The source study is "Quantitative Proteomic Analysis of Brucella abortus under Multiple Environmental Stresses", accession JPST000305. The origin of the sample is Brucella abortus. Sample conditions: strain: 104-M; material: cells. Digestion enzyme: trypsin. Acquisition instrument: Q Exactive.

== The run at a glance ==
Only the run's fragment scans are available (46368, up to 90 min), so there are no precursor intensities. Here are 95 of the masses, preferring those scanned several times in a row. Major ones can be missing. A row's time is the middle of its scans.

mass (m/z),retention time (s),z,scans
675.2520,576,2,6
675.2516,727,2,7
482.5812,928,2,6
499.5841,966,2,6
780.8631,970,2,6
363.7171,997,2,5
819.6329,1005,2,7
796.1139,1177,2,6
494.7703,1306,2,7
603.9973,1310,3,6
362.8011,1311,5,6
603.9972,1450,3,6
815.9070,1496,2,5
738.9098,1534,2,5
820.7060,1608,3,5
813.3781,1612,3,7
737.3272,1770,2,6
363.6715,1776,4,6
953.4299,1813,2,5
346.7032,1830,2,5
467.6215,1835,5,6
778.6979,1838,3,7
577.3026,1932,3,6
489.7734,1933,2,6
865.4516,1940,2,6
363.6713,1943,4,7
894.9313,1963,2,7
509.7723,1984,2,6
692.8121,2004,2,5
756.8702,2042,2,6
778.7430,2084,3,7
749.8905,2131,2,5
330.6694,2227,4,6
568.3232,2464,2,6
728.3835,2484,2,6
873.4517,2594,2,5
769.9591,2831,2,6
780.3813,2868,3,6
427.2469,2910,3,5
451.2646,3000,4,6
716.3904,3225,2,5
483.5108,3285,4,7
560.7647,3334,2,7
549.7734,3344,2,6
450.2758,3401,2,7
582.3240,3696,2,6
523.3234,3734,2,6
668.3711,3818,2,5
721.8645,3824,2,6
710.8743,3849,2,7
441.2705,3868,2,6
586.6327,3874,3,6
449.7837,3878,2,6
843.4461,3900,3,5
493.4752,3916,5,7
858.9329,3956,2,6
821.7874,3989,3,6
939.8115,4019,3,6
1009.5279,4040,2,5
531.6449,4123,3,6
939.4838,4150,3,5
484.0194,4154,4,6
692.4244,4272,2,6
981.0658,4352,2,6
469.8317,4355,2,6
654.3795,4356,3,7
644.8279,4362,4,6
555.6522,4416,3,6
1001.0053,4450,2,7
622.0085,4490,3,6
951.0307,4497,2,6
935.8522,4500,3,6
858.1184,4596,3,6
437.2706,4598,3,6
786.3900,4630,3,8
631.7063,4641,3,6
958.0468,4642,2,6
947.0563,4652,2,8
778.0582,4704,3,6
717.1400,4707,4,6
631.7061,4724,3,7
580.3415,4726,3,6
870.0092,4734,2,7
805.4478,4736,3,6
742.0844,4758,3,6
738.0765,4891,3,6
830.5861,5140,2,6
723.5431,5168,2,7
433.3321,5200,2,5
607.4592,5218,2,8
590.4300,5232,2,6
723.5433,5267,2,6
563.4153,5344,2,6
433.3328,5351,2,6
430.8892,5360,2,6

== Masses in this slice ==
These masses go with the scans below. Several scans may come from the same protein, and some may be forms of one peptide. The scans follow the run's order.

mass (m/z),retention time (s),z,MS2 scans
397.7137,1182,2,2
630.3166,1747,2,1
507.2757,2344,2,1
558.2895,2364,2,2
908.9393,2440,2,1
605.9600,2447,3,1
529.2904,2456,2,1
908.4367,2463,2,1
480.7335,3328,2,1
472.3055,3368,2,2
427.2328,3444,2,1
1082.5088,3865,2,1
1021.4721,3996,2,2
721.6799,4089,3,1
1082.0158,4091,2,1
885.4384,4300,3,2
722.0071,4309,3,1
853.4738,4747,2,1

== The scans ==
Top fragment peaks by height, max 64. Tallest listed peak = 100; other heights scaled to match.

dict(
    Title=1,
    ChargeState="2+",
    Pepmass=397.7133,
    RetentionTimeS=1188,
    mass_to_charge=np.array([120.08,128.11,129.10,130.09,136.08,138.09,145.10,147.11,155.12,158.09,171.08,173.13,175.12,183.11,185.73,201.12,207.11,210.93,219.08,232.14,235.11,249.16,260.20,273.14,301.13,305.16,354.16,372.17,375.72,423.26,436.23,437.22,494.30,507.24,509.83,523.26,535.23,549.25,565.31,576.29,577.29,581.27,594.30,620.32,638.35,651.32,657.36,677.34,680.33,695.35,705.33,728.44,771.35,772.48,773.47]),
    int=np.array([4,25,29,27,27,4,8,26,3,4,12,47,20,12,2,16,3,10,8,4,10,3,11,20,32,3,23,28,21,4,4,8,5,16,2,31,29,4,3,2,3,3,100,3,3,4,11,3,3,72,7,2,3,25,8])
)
Peptide call: VTASNFR, secure
From: Adenine deaminase (ade, Q578E4)
Ions assigned: 120.08 (imm F), 158.09 (y1-NH3), 173.13 (a2), 175.12 (y1), 183.11 (b2-H2O), 201.12 (b2), 305.16 (y2-NH3), 436.23 (y3), 523.26 (y4), 576.29 (y5-H2O), 594.30 (y5), 677.34 (y6-H2O), 695.35 (y6)

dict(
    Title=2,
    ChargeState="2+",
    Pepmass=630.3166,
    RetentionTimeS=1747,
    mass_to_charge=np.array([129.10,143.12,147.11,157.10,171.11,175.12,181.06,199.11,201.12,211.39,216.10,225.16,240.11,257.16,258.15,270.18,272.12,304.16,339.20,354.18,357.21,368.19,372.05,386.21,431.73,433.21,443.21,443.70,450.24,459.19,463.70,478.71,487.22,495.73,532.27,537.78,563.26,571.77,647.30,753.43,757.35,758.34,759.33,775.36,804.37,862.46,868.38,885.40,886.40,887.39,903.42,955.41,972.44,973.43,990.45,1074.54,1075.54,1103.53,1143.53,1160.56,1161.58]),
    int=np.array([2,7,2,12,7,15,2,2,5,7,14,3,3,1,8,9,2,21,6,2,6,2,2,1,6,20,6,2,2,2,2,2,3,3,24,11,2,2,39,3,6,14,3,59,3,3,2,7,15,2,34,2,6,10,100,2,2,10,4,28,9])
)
Peptide call: VGLSQQDVEER, secure
From: Aspartate--tRNA(Asp/Asn) ligase (aspS, Q57DZ8)
Ions assigned: 129.10 (a2), 143.12 (internal GL-CO), 171.11 (internal GL), 175.12 (y1), 201.12 (internal LS), 216.10 (internal SQ), 258.15 (internal GLS), 270.18 (b3), 304.16 (y2), 339.20 (b4-H2O), 357.21 (b4), 386.21 (internal GLSQ), 433.21 (y3), 443.21 (y7-H2O 2+), 443.70 (y7-NH3 2+), 459.19 (internal SQQD), 487.22 (y8-NH3 2+), 495.73 (y8 2+), 532.27 (y4), 647.30 (y5), 757.35 (y6-H2O), 758.34 (y6-NH3), 775.36 (y6), 885.40 (y7-H2O), 886.40 (y7-NH3), 903.42 (y7), 972.44 (y8-H2O), 973.43 (y8-NH3), 990.45 (y8), 1103.53 (y9), 1143.53 (y10-NH3), 1160.56 (y10)

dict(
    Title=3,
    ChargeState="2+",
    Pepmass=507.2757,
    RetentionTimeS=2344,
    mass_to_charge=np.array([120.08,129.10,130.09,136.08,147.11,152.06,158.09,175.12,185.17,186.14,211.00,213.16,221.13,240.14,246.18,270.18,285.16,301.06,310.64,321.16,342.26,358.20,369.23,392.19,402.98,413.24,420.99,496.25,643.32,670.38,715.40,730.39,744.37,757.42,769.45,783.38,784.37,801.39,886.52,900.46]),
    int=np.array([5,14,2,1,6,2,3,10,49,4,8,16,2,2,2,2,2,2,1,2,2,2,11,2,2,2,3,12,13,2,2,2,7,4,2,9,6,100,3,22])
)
Peptide call: IVGTFGTYR, secure
From: Adenine deaminase (ade, Q578E4)
Ions assigned: 120.08 (imm F), 136.08 (imm Y), 158.09 (y1-NH3), 175.12 (y1), 185.17 (a2), 213.16 (b2), 270.18 (b3), 321.16 (y2-NH3), 392.19 (y7-H2O 2+), 496.25 (y4), 643.32 (y5), 744.37 (y6), 783.38 (y7-H2O), 784.37 (y7-NH3), 801.39 (y7), 900.46 (y8)

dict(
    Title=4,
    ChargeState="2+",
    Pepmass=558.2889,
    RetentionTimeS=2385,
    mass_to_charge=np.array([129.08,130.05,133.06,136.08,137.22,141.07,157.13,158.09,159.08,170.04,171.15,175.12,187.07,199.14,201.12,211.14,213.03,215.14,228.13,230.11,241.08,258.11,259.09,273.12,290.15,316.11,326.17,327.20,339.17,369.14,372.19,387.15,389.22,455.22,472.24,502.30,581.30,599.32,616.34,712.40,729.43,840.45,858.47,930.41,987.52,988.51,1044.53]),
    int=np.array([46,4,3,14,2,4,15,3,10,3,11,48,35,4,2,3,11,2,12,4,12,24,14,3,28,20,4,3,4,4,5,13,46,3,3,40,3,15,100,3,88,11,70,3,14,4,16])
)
Peptide call: AGEELNLVDR, secure
From: Aspartate--tRNA(Asp/Asn) ligase (aspS, Q57DZ8)
Ions assigned: 158.09 (y1-NH3), 159.08 (internal GE-CO), 175.12 (y1), 187.07 (internal GE), 228.13 (internal LN), 230.11 (a3), 258.11 (b3), 273.12 (y2-NH3), 290.15 (y2), 316.11 (internal GEE), 327.20 (internal NLV), 369.14 (b4-H2O), 372.19 (y3-NH3), 387.15 (b4), 389.22 (y3), 502.30 (y4), 599.32 (y5-NH3), 616.34 (y5), 712.40 (y6-NH3), 729.43 (y6), 840.45 (y7-H2O), 858.47 (y7), 987.52 (y8), 1044.53 (y9)

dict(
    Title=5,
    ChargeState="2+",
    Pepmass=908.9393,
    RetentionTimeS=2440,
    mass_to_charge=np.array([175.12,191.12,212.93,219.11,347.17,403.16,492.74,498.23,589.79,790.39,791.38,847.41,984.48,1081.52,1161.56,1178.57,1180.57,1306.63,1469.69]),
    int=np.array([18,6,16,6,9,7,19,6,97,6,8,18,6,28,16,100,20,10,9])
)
Peptide call: AFQYGAPPHGGMAAGIDR isolated at M+1, secure
From: Aspartate--tRNA(Asp/Asn) ligase (aspS, Q57DZ8)
Ions assigned: 175.12 (y1), 191.12 (a2), 219.11 (b2), 347.17 (b3), 492.74 (y10 2+), 589.79 (y12 2+), 790.39 (y8), 847.41 (y9), 984.48 (y10), 1081.52 (y11), 1161.56 (y12-NH3), 1178.57 (y12), 1306.63 (y14), 1469.69 (y15)

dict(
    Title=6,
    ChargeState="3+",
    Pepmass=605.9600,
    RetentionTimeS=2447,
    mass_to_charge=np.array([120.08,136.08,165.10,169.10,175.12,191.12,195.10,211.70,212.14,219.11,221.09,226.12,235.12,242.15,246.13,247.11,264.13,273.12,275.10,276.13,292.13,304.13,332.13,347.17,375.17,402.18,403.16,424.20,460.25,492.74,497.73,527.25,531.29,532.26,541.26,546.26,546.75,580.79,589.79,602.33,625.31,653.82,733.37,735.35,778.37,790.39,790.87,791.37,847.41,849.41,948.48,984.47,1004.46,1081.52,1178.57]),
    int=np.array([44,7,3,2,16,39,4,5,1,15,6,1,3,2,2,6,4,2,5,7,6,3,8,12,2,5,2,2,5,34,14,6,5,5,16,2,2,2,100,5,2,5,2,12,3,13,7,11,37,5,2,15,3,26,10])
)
Peptide call: AFQYGAPPHGGMAAGIDR, secure
From: Aspartate--tRNA(Asp/Asn) ligase (aspS, Q57DZ8)
Ions assigned: 120.08 (imm F), 136.08 (imm Y), 169.10 (internal AP), 175.12 (y1), 191.12 (a2), 219.11 (b2), 221.09 (internal YG), 226.12 (internal GAP), 235.12 (internal PH), 242.15 (internal AGI), 264.13 (internal QY-CO), 273.12 (y2-NH3), 276.13 (internal FQ), 292.13 (internal QY), 347.17 (b3), 460.25 (y4), 492.74 (y10 2+), 531.29 (y5), 532.26 (y11-H2O 2+), 541.26 (y11 2+), 580.79 (y12-H2O 2+), 589.79 (y12 2+), 602.33 (y6), 625.31 (y13 2+), 653.82 (y14 2+), 733.37 (y7), 735.35 (b7), 790.39 (y8), 790.87 (y16-NH3 2+), 791.37 (y16-NH3 2+ M+1), 847.41 (y9), 984.47 (y10), 1081.52 (y11), 1178.57 (y12)

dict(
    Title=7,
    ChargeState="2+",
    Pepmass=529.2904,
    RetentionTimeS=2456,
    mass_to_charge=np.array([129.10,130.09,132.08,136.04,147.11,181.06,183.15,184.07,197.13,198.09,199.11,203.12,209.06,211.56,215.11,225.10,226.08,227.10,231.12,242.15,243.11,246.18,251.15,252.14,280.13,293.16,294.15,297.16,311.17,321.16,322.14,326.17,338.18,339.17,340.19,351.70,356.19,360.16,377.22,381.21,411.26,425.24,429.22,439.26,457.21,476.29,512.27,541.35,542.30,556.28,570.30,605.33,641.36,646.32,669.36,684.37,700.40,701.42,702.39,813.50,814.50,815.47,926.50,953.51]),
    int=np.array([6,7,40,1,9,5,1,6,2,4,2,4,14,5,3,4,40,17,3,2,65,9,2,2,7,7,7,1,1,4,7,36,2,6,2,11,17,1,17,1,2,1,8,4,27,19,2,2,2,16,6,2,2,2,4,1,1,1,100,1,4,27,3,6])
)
Peptide call: NQLPEVMVK, secure
From: Aspartate--tRNA(Asp/Asn) ligase (aspS, Q57DZ8)
Ions assigned: 130.09 (y1-NH3), 147.11 (y1), 199.11 (internal PE-CO), 203.12 (internal VM-CO), 215.11 (a2), 225.10 (b2-H2O), 226.08 (b2-NH3), 227.10 (internal PE), 231.12 (internal VM), 242.15 (internal QL), 243.11 (b2), 246.18 (y2), 326.17 (internal PEV), 338.18 (b3-H2O), 339.17 (b3-NH3), 340.19 (internal LPE), 351.70 (y6 2+), 356.19 (b3), 377.22 (y3), 439.26 (internal LPEV), 457.21 (internal PEVM), 476.29 (y4), 556.28 (internal PEVMV), 605.33 (y5), 684.37 (y6-H2O), 702.39 (y6), 815.47 (y7), 926.50 (y8-NH3)

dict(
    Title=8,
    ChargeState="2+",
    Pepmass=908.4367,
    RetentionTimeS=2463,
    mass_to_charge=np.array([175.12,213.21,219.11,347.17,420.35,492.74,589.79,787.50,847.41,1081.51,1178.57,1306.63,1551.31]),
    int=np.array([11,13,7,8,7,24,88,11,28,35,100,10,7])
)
Same neutral mass as scan 6, at another charge and at about the same time. Recurring here: that scan's b2, b3, y1, y9, y10 2+, y11, y12 and y12 2+.
Peptide call: AFQYGAPPHGGMAAGIDR, probable
From: Aspartate--tRNA(Asp/Asn) ligase (aspS, Q57DZ8)
Ions assigned: 175.12 (y1), 219.11 (b2), 347.17 (b3), 492.74 (y10 2+), 589.79 (y12 2+), 847.41 (y9), 1081.51 (y11), 1178.57 (y12), 1306.63 (y14)

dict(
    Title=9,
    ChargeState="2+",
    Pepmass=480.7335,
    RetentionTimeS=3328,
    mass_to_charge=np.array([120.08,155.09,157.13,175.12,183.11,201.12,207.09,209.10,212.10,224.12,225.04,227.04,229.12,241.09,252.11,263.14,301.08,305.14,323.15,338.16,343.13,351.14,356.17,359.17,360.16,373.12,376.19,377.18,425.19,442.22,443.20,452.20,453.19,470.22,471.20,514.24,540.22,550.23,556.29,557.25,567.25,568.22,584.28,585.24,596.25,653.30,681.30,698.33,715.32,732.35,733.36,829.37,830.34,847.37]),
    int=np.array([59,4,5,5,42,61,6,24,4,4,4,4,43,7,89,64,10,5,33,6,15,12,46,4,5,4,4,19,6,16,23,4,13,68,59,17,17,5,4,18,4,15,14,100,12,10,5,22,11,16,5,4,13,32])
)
Peptide call: IDFAHNPF, secure
From: Aspartate--tRNA(Asp/Asn) ligase (aspS, Q57DZ8)
Ions assigned: 120.08 (imm F), 201.12 (a2), 229.12 (b2), 263.14 (y2), 323.15 (internal AHN), 356.17 (internal FAH), 359.17 (y3-H2O), 360.16 (y3-NH3), 376.19 (b3), 377.18 (y3), 470.22 (internal FAHN), 471.20 (internal DFAH), 514.24 (y4), 556.29 (a5), 584.28 (b5), 681.30 (b6-NH3), 698.33 (b6), 715.32 (y6-NH3), 732.35 (y6), 829.37 (y7-H2O), 830.34 (y7-NH3), 847.37 (y7)

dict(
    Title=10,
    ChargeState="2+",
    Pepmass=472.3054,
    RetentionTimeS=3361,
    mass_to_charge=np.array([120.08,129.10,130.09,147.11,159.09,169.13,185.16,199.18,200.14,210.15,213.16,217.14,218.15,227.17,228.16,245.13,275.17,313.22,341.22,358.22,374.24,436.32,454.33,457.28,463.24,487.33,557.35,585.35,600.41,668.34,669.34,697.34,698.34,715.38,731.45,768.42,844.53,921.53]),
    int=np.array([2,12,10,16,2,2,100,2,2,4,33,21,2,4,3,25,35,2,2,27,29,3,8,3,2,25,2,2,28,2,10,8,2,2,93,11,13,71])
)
Peptide call: VIMLLVGAK, secure
From: Aspartate--tRNA(Asp/Asn) ligase (aspS, Q57DZ8)
Ions assigned: 129.10 (y1-H2O), 130.09 (y1-NH3), 147.11 (y1), 185.16 (a2), 200.14 (y2-H2O), 213.16 (b2), 217.14 (internal IM-CO), 218.15 (y2), 245.13 (internal IM), 275.17 (y3), 341.22 (internal LVGA), 358.22 (internal IML), 374.24 (y4), 457.28 (b4), 487.33 (y5), 600.41 (y6), 731.45 (y7), 844.53 (y8)

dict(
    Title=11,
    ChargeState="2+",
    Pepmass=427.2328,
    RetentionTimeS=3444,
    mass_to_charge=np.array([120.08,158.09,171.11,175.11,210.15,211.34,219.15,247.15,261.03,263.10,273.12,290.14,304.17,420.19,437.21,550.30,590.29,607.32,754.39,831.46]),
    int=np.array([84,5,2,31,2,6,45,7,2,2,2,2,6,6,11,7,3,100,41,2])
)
Peptide call: VFGLFDR, secure
From: Adenine deaminase (ade, Q578E4)
Ions assigned: 120.08 (imm F), 158.09 (y1-NH3), 171.11 (internal GL), 219.15 (a2), 247.15 (b2), 263.10 (internal FD), 273.12 (y2-NH3), 290.14 (y2), 304.17 (b3), 420.19 (y3-NH3), 437.21 (y3), 550.30 (y4), 590.29 (y5-NH3), 607.32 (y5), 754.39 (y6)

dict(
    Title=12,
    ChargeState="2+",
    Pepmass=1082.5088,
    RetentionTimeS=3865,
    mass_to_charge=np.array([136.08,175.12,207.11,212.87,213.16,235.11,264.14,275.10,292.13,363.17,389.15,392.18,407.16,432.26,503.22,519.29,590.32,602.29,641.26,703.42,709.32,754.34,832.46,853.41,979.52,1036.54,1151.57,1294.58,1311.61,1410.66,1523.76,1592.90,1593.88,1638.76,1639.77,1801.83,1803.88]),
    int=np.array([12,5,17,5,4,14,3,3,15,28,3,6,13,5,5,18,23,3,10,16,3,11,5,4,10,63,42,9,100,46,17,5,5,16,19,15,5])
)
Peptide call: AYQYDLVC(cam)N(deam)GFEIASGSIR, secure
From: Aspartate--tRNA(Asp/Asn) ligase (aspS, Q57DZ8)
Ions assigned: 136.08 (imm Y), 175.12 (y1), 207.11 (a2), 213.16 (internal LV), 235.11 (b2), 264.14 (internal YQ-CO), 292.13 (internal YQ), 363.17 (b3), 392.18 (internal YDL), 407.16 (internal QYD), 432.26 (y4), 519.29 (y5), 590.32 (y6), 641.26 (b5), 703.42 (y7), 754.34 (b6), 832.46 (y8), 853.41 (b7), 979.52 (y9), 1036.54 (y10), 1151.57 (y11), 1294.58 (y12-NH3), 1311.61 (y12), 1410.66 (y13), 1523.76 (y14), 1638.76 (y15), 1639.77 (y15 M+1), 1801.83 (y16)

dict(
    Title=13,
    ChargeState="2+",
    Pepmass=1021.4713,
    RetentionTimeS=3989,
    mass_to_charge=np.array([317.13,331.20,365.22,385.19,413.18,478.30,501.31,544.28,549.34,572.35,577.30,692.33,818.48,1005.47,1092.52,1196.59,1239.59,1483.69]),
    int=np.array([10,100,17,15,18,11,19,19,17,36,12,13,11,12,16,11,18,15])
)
Peptide call: QMGLEDGDAC(cam)FFVAGLPSK, probable
From: Aspartate--tRNA(Asp/Asn) ligase (aspS, Q57DZ8)
Ions assigned: 317.13 (b3), 331.20 (y3), 413.18 (b4-NH3), 501.31 (y5), 572.35 (y6), 818.48 (y8), 1483.69 (y14)

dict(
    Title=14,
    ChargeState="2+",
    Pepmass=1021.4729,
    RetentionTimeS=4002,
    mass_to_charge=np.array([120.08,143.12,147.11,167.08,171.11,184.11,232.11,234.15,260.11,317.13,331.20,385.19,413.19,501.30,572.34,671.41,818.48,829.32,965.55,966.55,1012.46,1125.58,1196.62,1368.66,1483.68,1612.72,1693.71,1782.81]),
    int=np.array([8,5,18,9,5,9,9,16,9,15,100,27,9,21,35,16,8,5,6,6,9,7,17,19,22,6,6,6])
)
Same precursor as scan 13 and at about the same time. Shared peaks include that scan's b3, y3, y5, y6, y8 and y14.
Peptide call: QMGLEDGDAC(cam)FFVAGLPSK, secure
From: Aspartate--tRNA(Asp/Asn) ligase (aspS, Q57DZ8)
Ions assigned: 120.08 (imm F), 143.12 (internal GL-CO), 147.11 (y1), 171.11 (internal GL), 232.11 (a2), 234.15 (y2), 260.11 (b2), 317.13 (b3), 331.20 (y3), 413.19 (b4-NH3), 501.30 (y5), 572.34 (y6), 671.41 (y7), 818.48 (y8), 829.32 (b8-NH3), 965.55 (y9), 966.55 (y9 M+1), 1012.46 (precursor-H2O 2+), 1125.58 (y10), 1196.62 (y11), 1368.66 (y13), 1483.68 (y14), 1612.72 (y15), 1693.71 (b16-H2O), 1782.81 (y17)

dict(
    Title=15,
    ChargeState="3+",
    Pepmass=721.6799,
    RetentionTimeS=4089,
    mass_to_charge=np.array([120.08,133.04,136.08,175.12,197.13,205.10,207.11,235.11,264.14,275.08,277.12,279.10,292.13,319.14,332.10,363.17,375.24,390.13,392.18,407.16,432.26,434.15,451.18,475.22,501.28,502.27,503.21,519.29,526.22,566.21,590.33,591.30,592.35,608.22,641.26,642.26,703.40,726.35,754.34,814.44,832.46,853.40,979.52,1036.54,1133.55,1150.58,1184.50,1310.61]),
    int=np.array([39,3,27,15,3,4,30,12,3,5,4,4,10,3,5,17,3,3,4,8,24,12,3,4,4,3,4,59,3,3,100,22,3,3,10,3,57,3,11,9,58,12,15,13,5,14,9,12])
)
Compared with scan 12, this peptide measures about 0.99 Da lighter. Recurring here: scan 12's y1, y4, y5, y6, y7, y8, y9 and y10. Moved by the same mass: scan 12's y11 to 1150.58, y12 to 1310.61.
Peptide call: AYQYDLVC(cam)NGFEIASGSIR, secure
From: Aspartate--tRNA(Asp/Asn) ligase (aspS, Q57DZ8)
Ions assigned: 120.08 (imm F), 133.04 (imm C(cam)), 136.08 (imm Y), 175.12 (y1), 205.10 (internal GF), 207.11 (a2), 235.11 (b2), 264.14 (internal YQ-CO), 275.08 (internal C(cam)N), 277.12 (internal FE), 279.10 (internal YD), 292.13 (internal YQ), 319.14 (internal NGF), 332.10 (internal C(cam)NG), 363.17 (b3), 375.24 (y3), 392.18 (internal YDL), 407.16 (internal QYD), 432.26 (y4), 501.28 (y5-H2O), 502.27 (y5-NH3), 519.29 (y5), 526.22 (b4), 590.33 (y6), 641.26 (b5), 703.40 (y7), 726.35 (a6), 754.34 (b6), 814.44 (y8-H2O), 832.46 (y8), 853.40 (b7), 979.52 (y9), 1036.54 (y10), 1133.55 (y11-NH3), 1150.58 (y11), 1184.50 (b10), 1310.61 (y12)

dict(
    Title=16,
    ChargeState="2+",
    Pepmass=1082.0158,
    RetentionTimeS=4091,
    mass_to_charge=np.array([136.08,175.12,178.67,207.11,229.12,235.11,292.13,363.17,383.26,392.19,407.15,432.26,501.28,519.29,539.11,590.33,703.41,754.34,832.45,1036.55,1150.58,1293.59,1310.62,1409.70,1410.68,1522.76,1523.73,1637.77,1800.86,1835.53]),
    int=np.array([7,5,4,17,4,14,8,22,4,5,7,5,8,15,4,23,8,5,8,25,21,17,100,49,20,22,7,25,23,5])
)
Same neutral mass as scan 15, in a different charge state and at about the same time. The peaks in common include that scan's y4, y5, y6, y7, y8, y10, y11 and y12.
Peptide call: AYQYDLVC(cam)NGFEIASGSIR, secure
From: Aspartate--tRNA(Asp/Asn) ligase (aspS, Q57DZ8)
Ions assigned: 136.08 (imm Y), 175.12 (y1), 207.11 (a2), 229.12 (internal DL), 235.11 (b2), 292.13 (internal YQ), 363.17 (b3), 407.15 (internal QYD), 432.26 (y4), 501.28 (y5-H2O), 519.29 (y5), 590.33 (y6), 703.41 (y7), 754.34 (b6), 832.45 (y8), 1036.55 (y10), 1150.58 (y11), 1293.59 (y12-NH3), 1310.62 (y12), 1409.70 (y13), 1522.76 (y14), 1637.77 (y15), 1800.86 (y16)

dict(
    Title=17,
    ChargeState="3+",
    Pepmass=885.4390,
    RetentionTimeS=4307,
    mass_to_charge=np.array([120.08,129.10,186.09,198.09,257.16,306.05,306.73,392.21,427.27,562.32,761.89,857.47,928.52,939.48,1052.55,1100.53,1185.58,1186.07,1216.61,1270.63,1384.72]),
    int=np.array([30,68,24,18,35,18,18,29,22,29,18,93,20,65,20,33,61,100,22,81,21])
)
Peptide call: no peptide assigned

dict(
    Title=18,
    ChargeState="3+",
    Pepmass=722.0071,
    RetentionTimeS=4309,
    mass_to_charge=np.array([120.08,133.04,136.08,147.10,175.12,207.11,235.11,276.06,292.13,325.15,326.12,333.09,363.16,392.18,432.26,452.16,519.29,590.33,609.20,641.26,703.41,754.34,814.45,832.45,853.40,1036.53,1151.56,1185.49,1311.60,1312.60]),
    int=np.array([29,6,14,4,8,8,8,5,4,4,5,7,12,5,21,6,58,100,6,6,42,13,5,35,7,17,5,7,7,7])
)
The same neutral mass as scan 12, in a different charge state, but 7 min later. Recurring here: that scan's y4, y5, y6, y7, y8, y10, y11 and y12.
Peptide call: AYQYDLVC(cam)N(deam)GFEIASGSIR, secure
From: Aspartate--tRNA(Asp/Asn) ligase (aspS, Q57DZ8)
Ions assigned: 120.08 (imm F), 133.04 (imm C(cam)), 136.08 (imm Y), 175.12 (y1), 207.11 (a2), 235.11 (b2), 276.06 (internal C(cam)N(deam)), 292.13 (internal YQ), 333.09 (internal C(cam)N(deam)G), 363.16 (b3), 392.18 (internal YDL), 432.26 (y4), 519.29 (y5), 590.33 (y6), 641.26 (b5), 703.41 (y7), 754.34 (b6), 814.45 (y8-H2O), 832.45 (y8), 853.40 (b7), 1036.53 (y10), 1151.56 (y11), 1185.49 (b10), 1311.60 (y12), 1312.60 (y12 M+1)

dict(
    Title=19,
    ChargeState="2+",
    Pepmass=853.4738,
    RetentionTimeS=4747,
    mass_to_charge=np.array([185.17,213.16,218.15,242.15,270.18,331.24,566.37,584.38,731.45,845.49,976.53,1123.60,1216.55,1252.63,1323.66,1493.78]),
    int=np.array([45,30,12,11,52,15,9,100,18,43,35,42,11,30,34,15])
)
Peptide call: VIGLAEFMNFPGVLAK, secure
From: Adenine deaminase (ade, Q578E4)
Ions assigned: 185.17 (a2), 213.16 (b2), 218.15 (y2), 242.15 (internal GLA), 270.18 (b3), 331.24 (y3), 584.38 (y6), 731.45 (y7), 845.49 (y8), 976.53 (y9), 1123.60 (y10), 1252.63 (y11), 1323.66 (y12), 1493.78 (y14)

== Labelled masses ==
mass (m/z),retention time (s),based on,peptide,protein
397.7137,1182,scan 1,VTASNFR,ade
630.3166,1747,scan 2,VGLSQQDVEER,aspS
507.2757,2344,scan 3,IVGTFGTYR,ade
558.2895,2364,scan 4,AGEELNLVDR,aspS
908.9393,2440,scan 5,AFQYGAPPHGGMAAGIDR isolated at M+1,aspS
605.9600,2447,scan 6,AFQYGAPPHGGMAAGIDR,aspS
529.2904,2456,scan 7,NQLPEVMVK,aspS
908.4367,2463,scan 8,AFQYGAPPHGGMAAGIDR,aspS
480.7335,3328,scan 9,IDFAHNPF,aspS
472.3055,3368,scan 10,VIMLLVGAK,aspS
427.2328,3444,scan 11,VFGLFDR,ade
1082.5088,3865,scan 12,AYQYDLVC(cam)N(deam)GFEIASGSIR,aspS
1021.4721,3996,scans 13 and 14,QMGLEDGDAC(cam)FFVAGLPSK,aspS
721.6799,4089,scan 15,AYQYDLVC(cam)NGFEIASGSIR,aspS
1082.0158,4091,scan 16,AYQYDLVC(cam)NGFEIASGSIR,aspS
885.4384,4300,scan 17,not assigned,-
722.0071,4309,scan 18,AYQYDLVC(cam)N(deam)GFEIASGSIR,aspS
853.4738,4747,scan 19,VIGLAEFMNFPGVLAK,ade

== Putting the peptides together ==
- Scans 1, 3, 11 and 19: 4 peptides of Adenine deaminase (ade, Q578E4). These scans cover residues 62-70, 179-194, 324-330 and 386-392 of its 581 residues.
- Scans 2, 4, 5, 6, 7, 8, 9, 10, 12, 13, 14, 15, 16 and 18: 8 peptides of Aspartate--tRNA(Asp/Asn) ligase (aspS, Q57DZ8). These scans cover residues 388-406, 418-427, 450-457, 477-504, 509-519 and 526-552 of its 595 residues.